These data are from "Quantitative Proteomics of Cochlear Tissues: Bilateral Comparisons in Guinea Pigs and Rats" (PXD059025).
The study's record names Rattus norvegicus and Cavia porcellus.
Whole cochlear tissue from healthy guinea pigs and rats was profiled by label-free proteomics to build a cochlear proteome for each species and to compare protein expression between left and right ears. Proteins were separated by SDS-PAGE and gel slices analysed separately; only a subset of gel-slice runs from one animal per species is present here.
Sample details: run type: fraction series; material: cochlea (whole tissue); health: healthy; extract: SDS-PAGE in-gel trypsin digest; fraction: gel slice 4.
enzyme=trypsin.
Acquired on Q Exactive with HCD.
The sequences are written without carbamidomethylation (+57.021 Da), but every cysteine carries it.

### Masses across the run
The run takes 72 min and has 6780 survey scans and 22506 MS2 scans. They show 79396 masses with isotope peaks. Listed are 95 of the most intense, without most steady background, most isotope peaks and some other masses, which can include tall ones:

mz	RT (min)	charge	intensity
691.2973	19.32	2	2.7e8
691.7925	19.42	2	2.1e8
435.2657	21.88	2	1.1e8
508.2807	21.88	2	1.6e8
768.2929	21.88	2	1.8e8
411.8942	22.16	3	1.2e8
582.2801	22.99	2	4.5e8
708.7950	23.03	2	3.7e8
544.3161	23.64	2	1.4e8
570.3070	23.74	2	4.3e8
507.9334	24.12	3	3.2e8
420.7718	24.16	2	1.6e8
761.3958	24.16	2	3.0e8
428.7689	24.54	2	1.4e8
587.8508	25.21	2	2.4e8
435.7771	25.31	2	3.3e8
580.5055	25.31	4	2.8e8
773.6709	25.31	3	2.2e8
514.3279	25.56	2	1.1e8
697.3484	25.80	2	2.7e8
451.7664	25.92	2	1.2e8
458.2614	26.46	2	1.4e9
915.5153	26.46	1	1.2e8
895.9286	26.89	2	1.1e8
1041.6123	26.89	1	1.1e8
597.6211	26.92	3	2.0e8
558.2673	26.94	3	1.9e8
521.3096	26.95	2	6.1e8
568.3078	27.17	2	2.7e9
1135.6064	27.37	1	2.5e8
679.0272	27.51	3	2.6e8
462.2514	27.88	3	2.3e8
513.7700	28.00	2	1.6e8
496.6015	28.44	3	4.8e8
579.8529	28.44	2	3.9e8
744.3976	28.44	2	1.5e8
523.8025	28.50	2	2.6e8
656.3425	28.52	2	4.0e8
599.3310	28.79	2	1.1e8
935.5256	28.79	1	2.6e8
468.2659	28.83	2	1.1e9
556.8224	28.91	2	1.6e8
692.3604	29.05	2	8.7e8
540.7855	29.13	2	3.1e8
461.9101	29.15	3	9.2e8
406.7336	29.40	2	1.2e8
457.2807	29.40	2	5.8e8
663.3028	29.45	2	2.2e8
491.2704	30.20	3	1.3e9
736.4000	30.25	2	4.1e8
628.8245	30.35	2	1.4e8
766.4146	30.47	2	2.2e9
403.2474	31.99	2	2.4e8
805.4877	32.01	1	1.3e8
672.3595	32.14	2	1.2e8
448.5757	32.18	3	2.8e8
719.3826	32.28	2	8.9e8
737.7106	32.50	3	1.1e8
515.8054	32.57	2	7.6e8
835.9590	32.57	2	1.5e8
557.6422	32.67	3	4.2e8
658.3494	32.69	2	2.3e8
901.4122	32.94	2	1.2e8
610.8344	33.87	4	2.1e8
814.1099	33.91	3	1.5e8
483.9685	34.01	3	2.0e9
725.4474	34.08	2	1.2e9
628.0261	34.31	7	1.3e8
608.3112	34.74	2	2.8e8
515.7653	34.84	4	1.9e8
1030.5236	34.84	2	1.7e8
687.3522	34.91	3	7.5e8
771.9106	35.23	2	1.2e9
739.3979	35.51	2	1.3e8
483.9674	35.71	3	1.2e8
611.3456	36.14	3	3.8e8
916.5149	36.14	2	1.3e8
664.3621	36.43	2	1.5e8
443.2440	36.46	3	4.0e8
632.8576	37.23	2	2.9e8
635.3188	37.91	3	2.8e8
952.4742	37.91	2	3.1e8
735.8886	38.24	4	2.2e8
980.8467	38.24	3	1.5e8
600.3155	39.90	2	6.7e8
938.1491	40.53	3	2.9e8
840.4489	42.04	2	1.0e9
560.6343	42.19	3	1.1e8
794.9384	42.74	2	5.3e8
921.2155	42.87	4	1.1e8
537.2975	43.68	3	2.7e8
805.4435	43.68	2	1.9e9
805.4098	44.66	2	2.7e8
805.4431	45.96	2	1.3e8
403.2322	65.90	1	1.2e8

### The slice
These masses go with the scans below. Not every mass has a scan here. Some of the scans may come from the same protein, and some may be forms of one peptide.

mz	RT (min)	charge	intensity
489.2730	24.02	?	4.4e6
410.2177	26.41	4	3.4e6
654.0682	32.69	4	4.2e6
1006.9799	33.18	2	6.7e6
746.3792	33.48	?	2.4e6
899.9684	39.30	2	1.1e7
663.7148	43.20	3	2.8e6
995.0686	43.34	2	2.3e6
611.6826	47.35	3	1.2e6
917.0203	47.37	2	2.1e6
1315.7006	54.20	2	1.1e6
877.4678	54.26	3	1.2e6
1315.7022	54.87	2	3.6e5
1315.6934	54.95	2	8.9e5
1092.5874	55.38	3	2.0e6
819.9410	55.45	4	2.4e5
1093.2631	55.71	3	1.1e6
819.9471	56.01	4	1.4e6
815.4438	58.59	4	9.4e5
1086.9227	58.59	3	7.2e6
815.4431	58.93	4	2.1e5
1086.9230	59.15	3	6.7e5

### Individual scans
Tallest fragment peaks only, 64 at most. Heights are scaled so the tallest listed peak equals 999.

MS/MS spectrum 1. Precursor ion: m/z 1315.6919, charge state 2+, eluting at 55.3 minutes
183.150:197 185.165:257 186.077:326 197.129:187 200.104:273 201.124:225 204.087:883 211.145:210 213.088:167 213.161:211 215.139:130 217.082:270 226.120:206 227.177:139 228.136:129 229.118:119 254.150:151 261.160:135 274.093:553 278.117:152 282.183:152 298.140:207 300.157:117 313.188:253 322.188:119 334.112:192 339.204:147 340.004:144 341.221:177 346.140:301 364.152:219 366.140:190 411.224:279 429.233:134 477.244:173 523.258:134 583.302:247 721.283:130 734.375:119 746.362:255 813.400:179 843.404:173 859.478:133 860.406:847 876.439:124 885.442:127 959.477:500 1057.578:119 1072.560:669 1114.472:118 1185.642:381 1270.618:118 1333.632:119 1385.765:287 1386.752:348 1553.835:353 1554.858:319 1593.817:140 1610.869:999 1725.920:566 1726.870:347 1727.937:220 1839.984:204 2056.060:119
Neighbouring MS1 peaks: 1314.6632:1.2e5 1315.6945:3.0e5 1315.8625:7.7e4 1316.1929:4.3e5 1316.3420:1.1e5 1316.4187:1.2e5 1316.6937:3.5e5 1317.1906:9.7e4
Labelled peaks: {"y2 +FR": 322.188, "y4 +NF": 583.302, "y5 +Y": 746.362, "y6 +N": 860.406, "y7 +V": 959.477, "y8 +L": 1072.560, "y9 +I": 1185.642, "y11 +SL": 1385.765, "y13 +PA": 1553.835, "y14 +G": 1610.869, "y15 +D": 1725.920, "b2 +LV": 213.161, "b4 +DT": 429.233, "b4-18": 411.224, "a2": 185.165, "internal GPA": 226.120, "internal DTF-18": 346.140, "internal DTF": 364.152}
Suggested sequence: LVDTFSELDGPASLILVNYNFFR (99%)
Protein: Corticosteroid-binding globulin (SERPINA6, H0W8T6)

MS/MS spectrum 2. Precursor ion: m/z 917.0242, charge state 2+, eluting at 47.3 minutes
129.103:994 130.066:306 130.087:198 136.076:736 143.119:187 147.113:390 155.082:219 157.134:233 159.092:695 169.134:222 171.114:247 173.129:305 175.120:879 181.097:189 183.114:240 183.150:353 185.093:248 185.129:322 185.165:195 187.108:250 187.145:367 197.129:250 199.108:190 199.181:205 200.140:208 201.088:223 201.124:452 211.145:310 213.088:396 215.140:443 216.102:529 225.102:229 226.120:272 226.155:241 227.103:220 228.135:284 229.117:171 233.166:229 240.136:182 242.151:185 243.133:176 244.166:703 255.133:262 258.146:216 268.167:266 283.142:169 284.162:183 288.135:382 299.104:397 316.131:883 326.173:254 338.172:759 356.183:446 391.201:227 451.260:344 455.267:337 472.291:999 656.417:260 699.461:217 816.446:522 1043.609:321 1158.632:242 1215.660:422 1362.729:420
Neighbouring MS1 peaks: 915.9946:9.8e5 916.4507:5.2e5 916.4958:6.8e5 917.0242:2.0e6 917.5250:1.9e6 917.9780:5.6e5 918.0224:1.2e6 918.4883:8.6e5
Labelled peaks: {"y1 +R": 175.120, "y4 +PSL": 472.291, "y6 +AI": 656.417, "y7 +C": 816.446, "y9 +KV": 1043.609, "y10 +D": 1158.632, "y11 +G": 1215.660, "y12 +F": 1362.729, "b2 +AI": 185.129, "y4-17": 455.267, "a2": 157.134}
Suggested sequence: AIATLFGDKVCAIPSLR at M+1 (90%)
Protein: Albumin (ALB, Q6WDN9)

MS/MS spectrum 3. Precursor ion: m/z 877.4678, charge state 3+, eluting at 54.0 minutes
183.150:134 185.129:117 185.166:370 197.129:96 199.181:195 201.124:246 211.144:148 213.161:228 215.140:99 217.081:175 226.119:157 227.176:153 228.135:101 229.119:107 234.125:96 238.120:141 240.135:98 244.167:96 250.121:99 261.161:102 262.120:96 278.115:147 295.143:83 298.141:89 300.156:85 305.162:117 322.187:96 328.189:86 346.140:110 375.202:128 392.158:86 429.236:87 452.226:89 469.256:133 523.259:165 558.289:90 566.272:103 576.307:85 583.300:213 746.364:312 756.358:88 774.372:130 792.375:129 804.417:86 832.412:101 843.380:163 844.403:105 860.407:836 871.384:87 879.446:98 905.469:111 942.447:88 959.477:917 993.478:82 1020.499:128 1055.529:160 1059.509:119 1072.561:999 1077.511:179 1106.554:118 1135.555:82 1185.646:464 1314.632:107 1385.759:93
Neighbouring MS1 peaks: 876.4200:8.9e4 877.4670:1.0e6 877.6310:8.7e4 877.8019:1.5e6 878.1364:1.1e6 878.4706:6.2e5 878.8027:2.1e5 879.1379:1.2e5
Same neutral mass as scan 1, at another charge. Shared peaks include scan 1's y2, y4, y5, y6, y7, y8, y9 and y11.
Labelled peaks: {"y2 +FR": 322.187, "y3 +F": 469.256, "y4 +N": 583.300, "y5 +Y": 746.364, "y6 +N": 860.407, "y7 +V": 959.477, "y8 +L": 1072.561, "y9 +I": 1185.646, "y11 +SL": 1385.759, "b2 +LV": 213.161, "b3 +D": 328.189, "b4 +T": 429.236, "b5 +F": 576.307, "b7 +SE": 792.375, "b8 +L": 905.469, "b9 +D": 1020.499, "b10 +G": 1077.511, "y2-17": 305.162, "y3-17": 452.226, "y4-17": 566.272, "y6-17": 843.380, "y7-17": 942.447, "y8-17": 1055.529, "b5-18": 558.289, "b7-18": 774.372, "b10-18": 1059.509, "b13-18": 1314.632, "a2": 185.166, "internal LI-28": 199.181, "internal SL": 201.124, "internal DT": 217.081, "internal GPA": 226.119, "internal LI": 227.176, "internal LD": 229.119, "internal NF-28": 234.125, "internal NY-28": 250.121, "internal NF": 262.120, "internal NY": 278.115, "internal FF": 295.143, "internal NYN": 392.158}
Suggested sequence: LVDTFSELDGPASLILVNYNFFR (90%)
Protein: Corticosteroid-binding globulin (SERPINA6, H0W8T6)

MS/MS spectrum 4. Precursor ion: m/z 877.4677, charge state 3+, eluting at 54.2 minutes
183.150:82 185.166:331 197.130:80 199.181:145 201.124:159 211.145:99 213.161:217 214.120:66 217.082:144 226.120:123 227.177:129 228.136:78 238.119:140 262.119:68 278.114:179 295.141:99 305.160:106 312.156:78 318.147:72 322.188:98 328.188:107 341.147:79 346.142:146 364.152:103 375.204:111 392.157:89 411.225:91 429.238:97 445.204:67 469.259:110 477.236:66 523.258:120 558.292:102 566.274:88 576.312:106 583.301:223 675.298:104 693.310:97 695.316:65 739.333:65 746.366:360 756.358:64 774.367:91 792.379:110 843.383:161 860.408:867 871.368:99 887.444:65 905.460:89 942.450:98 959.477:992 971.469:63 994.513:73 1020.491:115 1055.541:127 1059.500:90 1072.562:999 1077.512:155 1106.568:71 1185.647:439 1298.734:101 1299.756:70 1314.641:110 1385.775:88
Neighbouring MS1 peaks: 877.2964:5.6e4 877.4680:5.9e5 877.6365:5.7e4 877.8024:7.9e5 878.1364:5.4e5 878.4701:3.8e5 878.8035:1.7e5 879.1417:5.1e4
Same precursor as scan 3 and at about the same time. The peaks in common include that scan's y3, y4, y5, y6, y7, y8, y9 and y11.
Labelled peaks: {"y2 +FR": 322.188, "y3 +F": 469.259, "y4 +N": 583.301, "y5 +Y": 746.366, "y6 +N": 860.408, "y7 +V": 959.477, "y8 +L": 1072.562, "y9 +I": 1185.647, "y10 +L": 1298.734, "y11 +S": 1385.775, "b2 +LV": 213.161, "b3 +D": 328.188, "b4 +T": 429.238, "b7 +FSE": 792.379, "b8 +L": 905.460, "b9 +D": 1020.491, "b10 +G": 1077.512, "y2-17": 305.160, "y4-17": 566.274, "y6-17": 843.383, "y7-17": 942.450, "y8-17": 1055.541, "b4-18": 411.225, "b5-18": 558.292, "b7-18": 774.367, "b10-18": 1059.500, "a2": 185.166, "internal LI-28": 199.181, "internal SL": 201.124, "internal VN": 214.120, "internal DT": 217.082, "internal GPA": 226.120, "internal LI": 227.177, "internal NF": 262.119, "internal NY": 278.114, "internal DGPA": 341.147, "internal DTF-18": 346.142, "internal DTF": 364.152, "internal NYN": 392.157, "internal FSEL": 477.236}
Suggested sequence: LVDTFSELDGPASLILVNYNFFR (90%)
Protein: Corticosteroid-binding globulin (SERPINA6, H0W8T6)

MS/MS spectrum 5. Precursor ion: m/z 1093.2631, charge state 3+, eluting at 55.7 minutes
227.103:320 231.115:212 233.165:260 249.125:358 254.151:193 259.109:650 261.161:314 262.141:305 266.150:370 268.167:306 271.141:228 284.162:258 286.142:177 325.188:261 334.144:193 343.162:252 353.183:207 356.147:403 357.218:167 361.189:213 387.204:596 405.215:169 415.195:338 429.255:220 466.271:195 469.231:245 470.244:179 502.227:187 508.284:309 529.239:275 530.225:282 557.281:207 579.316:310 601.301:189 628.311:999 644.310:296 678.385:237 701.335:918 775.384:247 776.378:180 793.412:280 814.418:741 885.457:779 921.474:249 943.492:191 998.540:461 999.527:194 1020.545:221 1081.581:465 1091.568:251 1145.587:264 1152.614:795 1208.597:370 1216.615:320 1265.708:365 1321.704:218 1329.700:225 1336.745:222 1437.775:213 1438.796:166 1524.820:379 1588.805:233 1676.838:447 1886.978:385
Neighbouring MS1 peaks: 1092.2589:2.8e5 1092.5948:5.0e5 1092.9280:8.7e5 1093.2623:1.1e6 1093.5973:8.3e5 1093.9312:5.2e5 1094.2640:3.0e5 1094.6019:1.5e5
Labelled peaks: {"y4": 470.244, "y5 +S": 557.281, "y6 +S": 644.310, "y7 +G": 701.335, "y8 +L": 814.418, "y9 +A": 885.457, "y10 +L": 998.540, "y11 +M(ox)": 1145.587, "y12 +A": 1216.615, "y13 +L": 1329.700, "y16 +STA": 1588.805, "b10": 943.492, "y11-64": 1081.581, "y12-64": 1152.614, "y13-64": 1265.708, "y14-64": 1336.745, "y16-64": 1524.820, "b4-18": 325.188, "internal SPV-18": 266.150, "internal SPV": 284.162, "internal TALA": 357.218}
Suggested sequence: LAASATNSNIFISPVSISTALAM(ox)LALGSSGHTR at M+3 (90%)
Protein: Corticosteroid-binding globulin (SERPINA6, H0W8T6)
Further peaks fit a co-eluting peptide: EFGVNVFIVSVAKPIPEELGMVQDVAFVDK (3+, m/z 1092.91): y2 262.141, b3 334.144, y5 579.316, y6 678.385, y7 793.412, y8 921.474, y9 1020.545, y11 1208.597

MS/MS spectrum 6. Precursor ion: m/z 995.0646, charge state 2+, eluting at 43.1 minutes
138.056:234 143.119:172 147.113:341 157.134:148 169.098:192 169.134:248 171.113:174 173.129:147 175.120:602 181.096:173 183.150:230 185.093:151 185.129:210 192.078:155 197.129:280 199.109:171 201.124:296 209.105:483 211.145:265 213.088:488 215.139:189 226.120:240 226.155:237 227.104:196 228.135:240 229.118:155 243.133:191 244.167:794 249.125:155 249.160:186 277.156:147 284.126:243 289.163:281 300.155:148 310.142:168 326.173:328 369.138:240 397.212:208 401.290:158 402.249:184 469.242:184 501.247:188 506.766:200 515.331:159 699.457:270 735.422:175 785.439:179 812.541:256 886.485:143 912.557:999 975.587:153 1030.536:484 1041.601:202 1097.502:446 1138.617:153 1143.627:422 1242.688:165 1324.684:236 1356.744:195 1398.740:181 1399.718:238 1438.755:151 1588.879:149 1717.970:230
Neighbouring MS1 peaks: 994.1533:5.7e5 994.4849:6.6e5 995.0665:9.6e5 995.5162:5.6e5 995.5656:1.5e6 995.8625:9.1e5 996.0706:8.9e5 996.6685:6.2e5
Labelled peaks: {"y1 +K": 147.113, "y2 +P": 244.167, "b6": 785.439, "b7 +T": 886.485, "b9 +SG": 1030.536, "b10 +L": 1143.627, "b11 +V": 1242.688, "b12 +N": 1356.744, "b13^2+ +L": 735.422, "y2-18": 226.155, "b9-18^2+": 506.766}
Suggested sequence: RWEISLTSGLVNLYLPK (99%)
Protein: Corticosteroid-binding globulin (SERPINA6, H0W8T6)

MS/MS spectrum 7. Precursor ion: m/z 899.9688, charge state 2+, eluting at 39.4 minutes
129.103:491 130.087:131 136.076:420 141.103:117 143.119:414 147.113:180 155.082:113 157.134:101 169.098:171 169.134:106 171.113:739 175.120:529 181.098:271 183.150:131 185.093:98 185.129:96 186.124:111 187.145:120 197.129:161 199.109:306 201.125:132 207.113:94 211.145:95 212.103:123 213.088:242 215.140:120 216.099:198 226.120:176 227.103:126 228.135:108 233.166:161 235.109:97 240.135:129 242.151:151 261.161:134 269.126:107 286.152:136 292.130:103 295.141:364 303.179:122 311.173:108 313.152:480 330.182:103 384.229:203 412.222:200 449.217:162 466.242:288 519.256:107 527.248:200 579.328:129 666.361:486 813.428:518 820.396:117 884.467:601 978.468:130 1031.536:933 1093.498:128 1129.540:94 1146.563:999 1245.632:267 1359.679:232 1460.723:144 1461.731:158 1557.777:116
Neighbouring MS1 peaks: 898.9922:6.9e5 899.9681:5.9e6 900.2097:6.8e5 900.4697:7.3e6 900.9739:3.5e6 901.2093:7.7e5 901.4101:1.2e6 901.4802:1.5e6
Labelled peaks: {"y1 +R": 175.120, "y2 +Q": 303.179, "y3 +Y": 466.242, "y4 +L": 579.328, "y5 +S": 666.361, "y6 +F": 813.428, "y7 +A": 884.467, "y8 +F": 1031.536, "y9 +D": 1146.563, "y10 +V": 1245.632, "y11 +N": 1359.679, "y12 +T": 1460.723, "y13 +P": 1557.777, "b2 +GL": 171.113, "b3 +A": 242.151, "y2-17": 286.152, "y3-17": 449.217, "y9-17": 1129.540, "a2": 143.119, "internal AP-28": 141.103, "internal LA-28": 157.134, "internal AP": 169.098, "internal PT-18": 181.098, "internal LA": 185.129, "internal PT": 199.109, "internal SL": 201.125, "internal FS-28": 207.113, "internal TN": 216.099, "internal FS": 235.109, "internal YQ": 292.130, "internal PTN-18": 295.141, "internal PTN": 313.152, "internal PTNV": 412.222, "internal PTNVD": 527.248, "immonium Y": 136.076, "y12 iso1": 1461.731}
Suggested sequence: GLAPTNVDFAFSLYQR (99%)
Protein: Corticosteroid-binding globulin (SERPINA6, H0W8T6)

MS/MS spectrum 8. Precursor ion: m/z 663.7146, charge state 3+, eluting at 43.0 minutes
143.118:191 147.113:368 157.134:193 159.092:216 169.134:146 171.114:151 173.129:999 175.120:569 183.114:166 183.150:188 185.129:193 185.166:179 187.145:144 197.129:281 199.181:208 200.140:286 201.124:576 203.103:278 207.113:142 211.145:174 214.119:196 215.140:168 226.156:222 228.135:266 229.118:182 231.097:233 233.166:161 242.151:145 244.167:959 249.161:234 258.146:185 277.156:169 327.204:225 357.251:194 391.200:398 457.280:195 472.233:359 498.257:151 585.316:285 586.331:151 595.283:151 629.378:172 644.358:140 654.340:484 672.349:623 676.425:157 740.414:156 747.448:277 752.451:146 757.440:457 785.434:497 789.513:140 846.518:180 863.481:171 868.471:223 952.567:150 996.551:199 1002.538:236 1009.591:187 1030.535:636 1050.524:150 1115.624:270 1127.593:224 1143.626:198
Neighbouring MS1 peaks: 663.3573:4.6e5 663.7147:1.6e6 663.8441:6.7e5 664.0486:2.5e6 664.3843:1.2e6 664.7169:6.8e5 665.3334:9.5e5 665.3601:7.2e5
The same neutral mass as scan 6, at another charge and at about the same time. Recurring here: that scan's b6, b9, b10, y1 and y2.
Labelled peaks: {"y1 +K": 147.113, "y2 +P": 244.167, "y3 +L": 357.251, "y6 +NLY": 747.448, "y7 +V": 846.518, "b3 +RWE": 472.233, "b4 +I": 585.316, "b5 +S": 672.349, "b6 +L": 785.434, "b9 +TSG": 1030.535, "b10 +L": 1143.626, "y2-18": 226.156, "b5-18": 654.340, "b7-18": 868.471, "a5": 644.358, "a6": 757.440, "a9": 1002.538, "a10": 1115.624, "internal SGL": 258.146, "internal LVN": 327.204, "internal NLY": 391.200, "immonium W": 159.092}
Suggested sequence: RWEISLTSGLVNLYLPK (99%)
Protein: Corticosteroid-binding globulin (SERPINA6, H0W8T6)

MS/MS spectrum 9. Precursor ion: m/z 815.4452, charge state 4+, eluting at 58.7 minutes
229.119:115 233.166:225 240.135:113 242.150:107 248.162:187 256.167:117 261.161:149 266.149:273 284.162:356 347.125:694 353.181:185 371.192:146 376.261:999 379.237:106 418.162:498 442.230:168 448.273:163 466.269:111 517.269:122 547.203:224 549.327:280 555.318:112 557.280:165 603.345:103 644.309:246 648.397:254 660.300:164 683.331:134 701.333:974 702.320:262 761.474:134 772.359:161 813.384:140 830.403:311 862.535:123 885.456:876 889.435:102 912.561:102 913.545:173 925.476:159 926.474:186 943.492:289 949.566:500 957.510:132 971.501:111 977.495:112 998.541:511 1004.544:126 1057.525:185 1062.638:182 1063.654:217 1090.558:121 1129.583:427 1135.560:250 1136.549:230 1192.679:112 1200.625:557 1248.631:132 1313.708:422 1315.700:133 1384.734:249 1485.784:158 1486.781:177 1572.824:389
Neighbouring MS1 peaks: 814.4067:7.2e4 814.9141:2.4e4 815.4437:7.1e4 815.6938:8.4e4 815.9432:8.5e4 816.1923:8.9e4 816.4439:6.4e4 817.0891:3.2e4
Labelled peaks: {"y5": 557.280, "y6 +S": 644.309, "y7 +G": 701.333, "y9 +AL": 885.456, "y10 +L": 998.541, "y11 +M": 1129.583, "y12 +A": 1200.625, "y13 +L": 1313.708, "y14 +A": 1384.734, "y15 +T": 1485.784, "y16 +S": 1572.824, "y26^2+": 1315.700, "b3 +LAA": 256.167, "b9": 830.403, "b10 +I": 943.492, "b11 +F": 1090.558, "b15": 1486.781, "y7-18": 683.331, "b9-17": 813.384, "b10-18": 925.476, "b10-17": 926.474, "internal IF-28": 233.166, "internal ALG": 242.150, "internal IF": 261.161, "internal SPV-18": 266.149, "internal SPV": 284.162, "internal SPVS": 371.192}
Suggested sequence: LAASATNSNIFISPVSISTALAMLALGSSGHTR (99%)
Protein: Corticosteroid-binding globulin (SERPINA6, H0W8T6)

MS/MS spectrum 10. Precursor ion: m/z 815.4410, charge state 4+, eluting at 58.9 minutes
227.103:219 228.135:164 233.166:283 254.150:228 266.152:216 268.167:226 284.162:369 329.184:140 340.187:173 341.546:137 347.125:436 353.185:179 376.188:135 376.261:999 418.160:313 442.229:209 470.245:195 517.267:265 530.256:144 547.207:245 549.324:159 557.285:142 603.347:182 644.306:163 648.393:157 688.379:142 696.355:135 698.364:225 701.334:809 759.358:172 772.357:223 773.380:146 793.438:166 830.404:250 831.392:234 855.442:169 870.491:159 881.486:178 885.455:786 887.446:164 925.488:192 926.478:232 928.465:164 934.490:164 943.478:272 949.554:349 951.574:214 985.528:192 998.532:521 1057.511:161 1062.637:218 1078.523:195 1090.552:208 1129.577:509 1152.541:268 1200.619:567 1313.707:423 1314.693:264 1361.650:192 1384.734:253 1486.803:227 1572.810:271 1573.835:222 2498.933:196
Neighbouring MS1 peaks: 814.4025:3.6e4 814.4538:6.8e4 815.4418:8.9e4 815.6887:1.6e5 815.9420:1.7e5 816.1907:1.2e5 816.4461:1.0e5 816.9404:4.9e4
Same precursor as scan 9 and at about the same time. Recurring here: scan 9's y7, y9, y10, y11, y12, y13, y14 and y16.
Labelled peaks: {"y4": 470.245, "y5 +S": 557.285, "y6 +S": 644.306, "y7 +G": 701.334, "y9 +AL": 885.455, "y10 +L": 998.532, "y11 +M": 1129.577, "y12 +A": 1200.619, "y13 +L": 1313.707, "y14 +A": 1384.734, "y16 +ST": 1572.810, "b9": 830.404, "b10 +I": 943.478, "b11 +F": 1090.552, "b15": 1486.803, "b16 +S": 1573.835, "b10-18": 925.488, "internal SPV-18": 266.152, "internal SPV": 284.162, "internal ALGS": 329.184}
Suggested sequence: LAASATNSNIFISPVSISTALAMLALGSSGHTR (99%)
Protein: Corticosteroid-binding globulin (SERPINA6, H0W8T6)

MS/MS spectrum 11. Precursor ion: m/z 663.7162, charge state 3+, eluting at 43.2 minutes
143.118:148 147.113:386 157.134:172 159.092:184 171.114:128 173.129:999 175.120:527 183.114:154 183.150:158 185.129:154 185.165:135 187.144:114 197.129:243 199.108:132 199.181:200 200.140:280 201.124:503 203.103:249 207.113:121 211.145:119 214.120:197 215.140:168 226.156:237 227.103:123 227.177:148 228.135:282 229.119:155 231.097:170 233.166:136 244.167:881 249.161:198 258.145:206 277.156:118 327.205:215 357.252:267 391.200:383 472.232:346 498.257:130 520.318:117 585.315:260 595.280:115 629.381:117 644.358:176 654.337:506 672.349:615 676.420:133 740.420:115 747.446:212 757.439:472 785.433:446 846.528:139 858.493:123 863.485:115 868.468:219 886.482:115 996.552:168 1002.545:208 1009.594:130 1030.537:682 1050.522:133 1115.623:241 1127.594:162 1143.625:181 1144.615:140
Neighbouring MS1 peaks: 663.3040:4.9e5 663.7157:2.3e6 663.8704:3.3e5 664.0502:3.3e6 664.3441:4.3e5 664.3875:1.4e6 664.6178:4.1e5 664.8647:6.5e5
Same precursor as scan 8 and at about the same time. Shared peaks include that scan's b5, b6, b9, b10, y1, y2, y3 and y6.
Labelled peaks: {"y1 +K": 147.113, "y2 +P": 244.167, "y3 +L": 357.252, "y4 +Y": 520.318, "y6 +NL": 747.446, "b3 +RWE": 472.232, "b4 +I": 585.315, "b5 +S": 672.349, "b6 +L": 785.433, "b7 +T": 886.482, "b9 +SG": 1030.537, "b10 +L": 1143.625, "y2-18": 226.156, "b5-18": 654.337, "b7-18": 868.468, "a5": 644.358, "a6": 757.439, "a9": 1002.545, "a10": 1115.623, "internal SGL": 258.145, "internal LVN": 327.205, "internal NLY": 391.200, "immonium W": 159.092}
Suggested sequence: RWEISLTSGLVNLYLPK (99%)
Protein: Corticosteroid-binding globulin (SERPINA6, H0W8T6)

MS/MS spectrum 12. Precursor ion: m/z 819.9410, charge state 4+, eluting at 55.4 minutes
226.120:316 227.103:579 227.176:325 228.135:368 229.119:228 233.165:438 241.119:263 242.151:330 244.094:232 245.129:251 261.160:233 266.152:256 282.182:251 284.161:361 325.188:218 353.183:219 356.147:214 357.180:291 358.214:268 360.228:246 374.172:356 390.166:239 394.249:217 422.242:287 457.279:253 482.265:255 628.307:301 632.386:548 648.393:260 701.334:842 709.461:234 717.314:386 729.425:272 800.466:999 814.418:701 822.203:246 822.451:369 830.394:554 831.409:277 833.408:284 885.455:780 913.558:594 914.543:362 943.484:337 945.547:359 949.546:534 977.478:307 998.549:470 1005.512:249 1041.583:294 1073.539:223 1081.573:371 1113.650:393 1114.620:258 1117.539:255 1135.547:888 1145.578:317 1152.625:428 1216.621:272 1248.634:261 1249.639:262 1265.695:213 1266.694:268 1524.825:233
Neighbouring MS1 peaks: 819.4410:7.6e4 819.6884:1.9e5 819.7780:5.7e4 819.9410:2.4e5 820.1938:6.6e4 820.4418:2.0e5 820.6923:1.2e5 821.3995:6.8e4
Labelled peaks: {"y7": 701.334, "y8 +L": 814.418, "y9 +A": 885.455, "y10 +L": 998.549, "y11 +M(ox)": 1145.578, "y12 +A": 1216.621, "b9": 830.394, "b10 +I": 943.484, "y11-64": 1081.573, "y13-64": 1265.695, "y16-64": 1524.825, "b4-18": 325.188, "b11-17": 1073.539, "internal ALG": 242.151, "internal SPV-18": 266.152, "internal SPV": 284.161, "y13-64 iso1": 1266.694}
Suggested sequence: LAASATNSNIFISPVSISTALAM(ox)LALGSSGHTR at M+2 (90%)
Protein: Corticosteroid-binding globulin (SERPINA6, H0W8T6)

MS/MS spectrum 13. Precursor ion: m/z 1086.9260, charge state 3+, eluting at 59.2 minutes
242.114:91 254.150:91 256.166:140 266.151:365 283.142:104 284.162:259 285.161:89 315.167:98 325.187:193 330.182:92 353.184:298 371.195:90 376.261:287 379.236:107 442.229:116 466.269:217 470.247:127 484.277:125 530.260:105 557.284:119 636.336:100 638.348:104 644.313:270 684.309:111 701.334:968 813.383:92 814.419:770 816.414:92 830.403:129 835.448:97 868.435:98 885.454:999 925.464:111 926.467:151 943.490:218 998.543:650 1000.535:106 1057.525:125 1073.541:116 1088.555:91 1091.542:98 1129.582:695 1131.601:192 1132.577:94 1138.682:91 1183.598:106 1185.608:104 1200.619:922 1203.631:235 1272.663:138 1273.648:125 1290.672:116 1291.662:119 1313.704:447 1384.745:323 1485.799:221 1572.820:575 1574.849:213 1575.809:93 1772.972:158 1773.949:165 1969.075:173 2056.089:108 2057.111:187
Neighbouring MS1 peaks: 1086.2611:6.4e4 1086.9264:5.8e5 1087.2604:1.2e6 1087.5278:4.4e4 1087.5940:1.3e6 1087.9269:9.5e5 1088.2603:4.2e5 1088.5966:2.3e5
Same neutral mass as scan 9, at another charge. Recurring here: that scan's y9, y10, y11, y12, y13, y14, y15 and y16.
Labelled peaks: {"y4": 470.247, "y5 +S": 557.284, "y6 +S": 644.313, "y7 +G": 701.334, "y8 +L": 814.419, "y9 +A": 885.454, "y10 +L": 998.543, "y11 +M": 1129.582, "y12 +A": 1200.619, "y13 +L": 1313.704, "y14 +A": 1384.745, "y15 +T": 1485.799, "y16 +S": 1572.820, "y20": 1969.075, "y21 +S": 2056.089, "b3 +LAA": 256.166, "b9": 830.403, "b10 +I": 943.490, "b12 +FI": 1203.631, "b13 +S": 1290.672, "b18": 1773.949, "y7-17": 684.309, "y9-17": 868.435, "y12-17": 1183.598, "b4-18": 325.187, "b9-17": 813.383, "b10-18": 925.464, "b10-17": 926.467, "b11-17": 1073.541, "b13-18": 1272.663, "b13-17": 1273.648, "internal SPV-18": 266.151, "internal SPV": 284.162, "internal SNI": 315.167, "internal SPVS": 371.195, "internal PVSIS": 484.277}
Suggested sequence: LAASATNSNIFISPVSISTALAMLALGSSGHTR (90%)
Protein: Corticosteroid-binding globulin (SERPINA6, H0W8T6)

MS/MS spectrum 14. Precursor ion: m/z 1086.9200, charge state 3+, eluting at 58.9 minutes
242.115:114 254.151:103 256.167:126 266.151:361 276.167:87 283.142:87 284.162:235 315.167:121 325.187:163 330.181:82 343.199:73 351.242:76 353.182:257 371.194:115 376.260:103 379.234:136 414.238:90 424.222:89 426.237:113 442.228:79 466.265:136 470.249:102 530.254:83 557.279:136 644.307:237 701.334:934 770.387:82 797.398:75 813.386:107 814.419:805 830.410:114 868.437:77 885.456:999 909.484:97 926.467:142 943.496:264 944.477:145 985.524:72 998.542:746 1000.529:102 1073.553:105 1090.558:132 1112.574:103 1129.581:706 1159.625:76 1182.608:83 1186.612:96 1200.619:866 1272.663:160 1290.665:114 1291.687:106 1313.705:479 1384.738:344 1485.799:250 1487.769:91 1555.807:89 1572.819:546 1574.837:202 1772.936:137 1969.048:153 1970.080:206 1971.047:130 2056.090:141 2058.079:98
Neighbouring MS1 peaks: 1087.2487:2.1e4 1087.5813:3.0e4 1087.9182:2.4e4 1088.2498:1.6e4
The same neutral mass as scan 10, at another charge and at about the same time. The peaks in common include that scan's y7, y9, y10, y11, y12, y13, y14 and y16.
Labelled peaks: {"y2 +TR": 276.167, "y4 +GH": 470.249, "y5 +S": 557.279, "y6 +S": 644.307, "y7 +G": 701.334, "y8 +L": 814.419, "y9 +A": 885.456, "y10 +L": 998.542, "y11 +M": 1129.581, "y12 +A": 1200.619, "y13 +L": 1313.705, "y14 +A": 1384.738, "y15 +T": 1485.799, "y16 +S": 1572.819, "y18 +SI": 1772.936, "y20 +PV": 1969.048, "y21 +S": 2056.090, "b3 +LAA": 256.167, "b4 +S": 343.199, "b5 +A": 414.238, "b9": 830.410, "b10 +I": 943.496, "b11 +F": 1090.558, "b13 +IS": 1290.665, "y8-17": 797.398, "y9-17": 868.437, "y12-18": 1182.608, "b4-18": 325.187, "b9-17": 813.386, "b10-17": 926.467, "b12-17": 1186.612, "b13-18": 1272.663, "b16-18": 1555.807, "internal SPV-18": 266.151, "internal SPV": 284.162, "internal SNI": 315.167, "internal SPVS": 371.194}
Suggested sequence: LAASATNSNIFISPVSISTALAMLALGSSGHTR (99%)
Protein: Corticosteroid-binding globulin (SERPINA6, H0W8T6)

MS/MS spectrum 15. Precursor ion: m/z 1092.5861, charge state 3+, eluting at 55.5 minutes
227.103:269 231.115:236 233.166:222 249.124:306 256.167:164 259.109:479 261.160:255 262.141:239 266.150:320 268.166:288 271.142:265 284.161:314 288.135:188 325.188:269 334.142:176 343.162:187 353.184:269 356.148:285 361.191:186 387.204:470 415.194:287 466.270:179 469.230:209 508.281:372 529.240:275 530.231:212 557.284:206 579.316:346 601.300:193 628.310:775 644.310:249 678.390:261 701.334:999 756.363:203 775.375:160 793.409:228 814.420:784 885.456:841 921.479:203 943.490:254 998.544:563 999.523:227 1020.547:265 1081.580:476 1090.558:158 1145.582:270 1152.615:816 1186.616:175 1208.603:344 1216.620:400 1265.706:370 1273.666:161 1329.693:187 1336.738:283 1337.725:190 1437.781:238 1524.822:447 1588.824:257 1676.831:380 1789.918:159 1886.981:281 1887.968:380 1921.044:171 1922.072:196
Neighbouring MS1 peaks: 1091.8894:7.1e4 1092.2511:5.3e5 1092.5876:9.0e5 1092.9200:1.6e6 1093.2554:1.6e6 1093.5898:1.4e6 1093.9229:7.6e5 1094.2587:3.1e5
Labelled peaks: {"y5": 557.284, "y6 +S": 644.310, "y7 +G": 701.334, "y8 +L": 814.420, "y9 +A": 885.456, "y10 +L": 998.544, "y11 +M(ox)": 1145.582, "y12 +A": 1216.620, "y13 +L": 1329.693, "y16 +STA": 1588.824, "b3 +LAA": 256.167, "b10": 943.490, "b11 +F": 1090.558, "y11-64": 1081.580, "y12-64": 1152.615, "y13-64": 1265.706, "y14-64": 1336.738, "y15-64": 1437.781, "y16-64": 1524.822, "b4-18": 325.188, "b12-17": 1186.616, "b13-17": 1273.666, "internal SPV-18": 266.150, "internal SPV": 284.161}
Suggested sequence: LAASATNSNIFISPVSISTALAM(ox)LALGSSGHTR at M+1 (90%)
Protein: Corticosteroid-binding globulin (SERPINA6, H0W8T6)

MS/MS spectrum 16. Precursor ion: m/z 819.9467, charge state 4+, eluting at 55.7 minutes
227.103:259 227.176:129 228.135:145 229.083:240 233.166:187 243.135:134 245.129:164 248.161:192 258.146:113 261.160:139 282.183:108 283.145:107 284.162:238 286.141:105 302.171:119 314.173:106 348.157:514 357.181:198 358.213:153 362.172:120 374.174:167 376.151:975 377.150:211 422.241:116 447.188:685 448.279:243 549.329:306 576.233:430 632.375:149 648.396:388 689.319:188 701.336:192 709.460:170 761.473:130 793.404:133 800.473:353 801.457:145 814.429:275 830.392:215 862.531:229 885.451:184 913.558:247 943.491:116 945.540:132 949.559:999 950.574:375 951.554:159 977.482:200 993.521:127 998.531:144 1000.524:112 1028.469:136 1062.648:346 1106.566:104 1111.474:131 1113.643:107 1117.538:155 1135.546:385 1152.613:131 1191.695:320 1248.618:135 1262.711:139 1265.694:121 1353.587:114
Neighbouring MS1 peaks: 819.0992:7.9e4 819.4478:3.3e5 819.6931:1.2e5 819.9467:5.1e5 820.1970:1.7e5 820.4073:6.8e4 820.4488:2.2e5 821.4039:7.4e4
Labelled peaks: {"y7": 701.336, "y8 +L": 814.429, "y9 +A": 885.451, "y10 +L": 998.531, "b9": 830.392, "b10 +I": 943.491, "y12-64": 1152.613, "y13-64": 1265.694}
Suggested sequence: LAASATNSNIFISPVSISTALAM(ox)LALGSSGHTR at M+2 (50%); or LAASATNSNIFISP(ox)VSISTALAMLALGSSGHTR at M+2 (10%)
Protein: Corticosteroid-binding globulin (SERPINA6, H0W8T6), if the peptide is right

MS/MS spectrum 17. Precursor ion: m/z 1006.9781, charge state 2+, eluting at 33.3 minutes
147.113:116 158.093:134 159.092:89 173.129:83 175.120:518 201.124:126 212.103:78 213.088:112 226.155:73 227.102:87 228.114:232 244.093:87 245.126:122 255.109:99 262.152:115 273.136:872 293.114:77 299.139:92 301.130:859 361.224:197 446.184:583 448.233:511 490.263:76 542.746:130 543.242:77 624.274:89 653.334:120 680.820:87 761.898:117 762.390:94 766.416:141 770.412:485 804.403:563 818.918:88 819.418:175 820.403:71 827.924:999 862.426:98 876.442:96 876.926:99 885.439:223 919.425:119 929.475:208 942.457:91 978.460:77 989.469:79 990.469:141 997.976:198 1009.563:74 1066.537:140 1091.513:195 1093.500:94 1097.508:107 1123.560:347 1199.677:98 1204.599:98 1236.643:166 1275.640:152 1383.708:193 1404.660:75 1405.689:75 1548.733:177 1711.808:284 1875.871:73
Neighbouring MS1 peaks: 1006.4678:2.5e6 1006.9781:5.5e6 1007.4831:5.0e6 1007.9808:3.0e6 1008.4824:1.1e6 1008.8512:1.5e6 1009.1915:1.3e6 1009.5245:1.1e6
Labelled peaks: {"y1 +R": 175.120, "y2 +S": 262.152, "y3 +W": 448.233, "y6 +LQD": 804.403, "y7 +D": 919.425, "y8 +A": 990.469, "y9 +T": 1091.513, "y10 +L": 1204.599, "y11 +A": 1275.640, "y14 +GSE": 1548.733, "y15 +Y": 1711.808, "b2 +HY": 301.130, "b10": 1093.500, "y1-17": 158.093, "y2-17": 245.126, "b3-18": 446.184, "a2": 273.136, "internal QD": 244.093, "immonium W": 159.092}
Suggested sequence: HYYGSEALTADLQDWSR at M+1 (99%)
Protein: Corticosteroid-binding globulin (SERPINA6, H0W8T6)

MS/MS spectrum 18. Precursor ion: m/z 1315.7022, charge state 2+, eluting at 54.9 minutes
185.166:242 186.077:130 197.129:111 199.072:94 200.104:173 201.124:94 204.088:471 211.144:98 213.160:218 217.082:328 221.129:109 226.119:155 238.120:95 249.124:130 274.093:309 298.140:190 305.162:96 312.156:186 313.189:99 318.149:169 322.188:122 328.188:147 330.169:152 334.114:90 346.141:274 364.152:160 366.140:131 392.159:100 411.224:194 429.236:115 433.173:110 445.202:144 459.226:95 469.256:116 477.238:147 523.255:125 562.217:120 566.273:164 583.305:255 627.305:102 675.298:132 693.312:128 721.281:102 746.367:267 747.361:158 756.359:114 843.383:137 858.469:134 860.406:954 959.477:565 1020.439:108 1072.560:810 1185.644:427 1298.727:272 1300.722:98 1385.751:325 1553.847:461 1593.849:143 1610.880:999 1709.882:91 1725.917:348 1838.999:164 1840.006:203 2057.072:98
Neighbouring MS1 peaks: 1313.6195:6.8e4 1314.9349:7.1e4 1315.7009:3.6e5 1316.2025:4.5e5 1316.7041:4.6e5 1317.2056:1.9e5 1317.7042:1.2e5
Same neutral mass as scan 3, at another charge. Shared peaks include scan 3's y3, y4, y5, y6, y7, y8, y9 and y11.
Labelled peaks: {"y2 +FR": 322.188, "y3 +F": 469.256, "y4 +N": 583.305, "y5 +Y": 746.367, "y6 +N": 860.406, "y7 +V": 959.477, "y8 +L": 1072.560, "y9 +I": 1185.644, "y10 +L": 1298.727, "y11 +S": 1385.751, "y13 +PA": 1553.847, "y14 +G": 1610.880, "y15 +D": 1725.917, "y16 +L": 1838.999, "b2 +LV": 213.160, "b3 +D": 328.188, "b4 +T": 429.236, "y2-17": 305.162, "y4-17": 566.273, "y6-17": 843.383, "y14-17": 1593.849, "b4-18": 411.224, "a2": 185.166, "internal DT-18": 199.072, "internal SL": 201.124, "internal DT": 217.082, "internal TF-28": 221.129, "internal GPA": 226.119, "internal TF": 249.124, "internal SEL-18": 312.156, "internal SEL": 330.169, "internal DTF-18": 346.141, "internal DTF": 364.152, "internal NYN": 392.159, "internal FSEL": 477.238, "y16 iso1": 1840.006}
Suggested sequence: LVDTFSELDGPASLILVNYNFFR (90%)
Protein: Corticosteroid-binding globulin (SERPINA6, H0W8T6)

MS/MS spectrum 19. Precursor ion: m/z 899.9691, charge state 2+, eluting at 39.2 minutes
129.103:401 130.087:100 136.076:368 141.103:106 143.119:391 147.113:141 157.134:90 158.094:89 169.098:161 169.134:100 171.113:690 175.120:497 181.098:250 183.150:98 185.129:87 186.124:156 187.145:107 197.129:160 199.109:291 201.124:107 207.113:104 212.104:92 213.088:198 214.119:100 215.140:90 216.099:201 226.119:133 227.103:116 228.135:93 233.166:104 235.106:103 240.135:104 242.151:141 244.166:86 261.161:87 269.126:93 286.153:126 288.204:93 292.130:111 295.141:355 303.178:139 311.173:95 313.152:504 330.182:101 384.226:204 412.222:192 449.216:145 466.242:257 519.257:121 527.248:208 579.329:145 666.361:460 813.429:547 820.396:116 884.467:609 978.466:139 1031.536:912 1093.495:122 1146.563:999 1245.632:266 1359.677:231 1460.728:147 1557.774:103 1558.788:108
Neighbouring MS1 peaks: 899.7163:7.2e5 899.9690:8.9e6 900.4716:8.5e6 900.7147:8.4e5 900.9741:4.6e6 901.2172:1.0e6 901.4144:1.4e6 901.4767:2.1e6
Same precursor as scan 7 and at about the same time. The peaks in common include that scan's y6, y7, y8, y9, y10, y11, y12 and y13.
Labelled peaks: {"y1 +R": 175.120, "y2 +Q": 303.178, "y3 +Y": 466.242, "y4 +L": 579.329, "y5 +S": 666.361, "y6 +F": 813.429, "y7 +A": 884.467, "y8 +F": 1031.536, "y9 +D": 1146.563, "y10 +V": 1245.632, "y11 +N": 1359.677, "y12 +T": 1460.728, "y13 +P": 1557.774, "b2 +GL": 171.113, "b3 +A": 242.151, "y1-17": 158.094, "y2-17": 286.153, "y3-17": 449.216, "a2": 143.119, "internal AP-28": 141.103, "internal LA-28": 157.134, "internal AP": 169.098, "internal PT-18": 181.098, "internal LA": 185.129, "internal NV-28": 186.124, "internal PT": 199.109, "internal SL": 201.124, "internal NV": 214.119, "internal TN": 216.099, "internal YQ": 292.130, "internal PTN-18": 295.141, "internal PTN": 313.152, "internal PTNV": 412.222, "internal PTNVD": 527.248, "immonium Y": 136.076, "y13 iso1": 1558.788}
Suggested sequence: GLAPTNVDFAFSLYQR (99%)
Protein: Corticosteroid-binding globulin (SERPINA6, H0W8T6)

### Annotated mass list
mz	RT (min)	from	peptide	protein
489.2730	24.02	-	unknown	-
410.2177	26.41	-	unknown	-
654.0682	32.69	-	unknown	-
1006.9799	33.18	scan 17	HYYGSEALTADLQDWSR at M+1	SERPINA6
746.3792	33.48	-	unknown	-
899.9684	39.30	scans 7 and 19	GLAPTNVDFAFSLYQR	SERPINA6
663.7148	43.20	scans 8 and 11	RWEISLTSGLVNLYLPK	SERPINA6
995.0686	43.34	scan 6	RWEISLTSGLVNLYLPK	SERPINA6
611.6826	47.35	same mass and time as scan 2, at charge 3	AIATLFGDKVCAIPSLR at M+1	ALB
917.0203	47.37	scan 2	AIATLFGDKVCAIPSLR at M+1	ALB
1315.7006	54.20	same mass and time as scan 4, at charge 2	LVDTFSELDGPASLILVNYNFFR	SERPINA6
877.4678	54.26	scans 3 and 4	LVDTFSELDGPASLILVNYNFFR	SERPINA6
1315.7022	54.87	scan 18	LVDTFSELDGPASLILVNYNFFR	SERPINA6
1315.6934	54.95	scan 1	LVDTFSELDGPASLILVNYNFFR	SERPINA6
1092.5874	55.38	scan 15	LAASATNSNIFISPVSISTALAM(ox)LALGSSGHTR at M+1	SERPINA6
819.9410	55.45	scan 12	LAASATNSNIFISPVSISTALAM(ox)LALGSSGHTR at M+2	SERPINA6
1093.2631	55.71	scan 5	LAASATNSNIFISPVSISTALAM(ox)LALGSSGHTR at M+3	SERPINA6
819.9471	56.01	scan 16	LAASATNSNIFISPVSISTALAM(ox)LALGSSGHTR at M+2 (uncertain)	SERPINA6, if the peptide is right
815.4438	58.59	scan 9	LAASATNSNIFISPVSISTALAMLALGSSGHTR	SERPINA6
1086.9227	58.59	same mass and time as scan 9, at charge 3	LAASATNSNIFISPVSISTALAMLALGSSGHTR	SERPINA6
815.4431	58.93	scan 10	LAASATNSNIFISPVSISTALAMLALGSSGHTR	SERPINA6
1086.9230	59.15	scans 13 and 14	LAASATNSNIFISPVSISTALAMLALGSSGHTR	SERPINA6

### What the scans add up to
- Scans 1, 3, 4, 5, 6, 7, 8, 9, 10, 11, 12, 13, 14, 15, 17, 18 and 19: 5 peptides of Corticosteroid-binding globulin (SERPINA6, H0W8T6). These scans cover residues 31-79, 142-158, 175-197 and 280-296 of its 387 residues. Scan 16 may belong here too.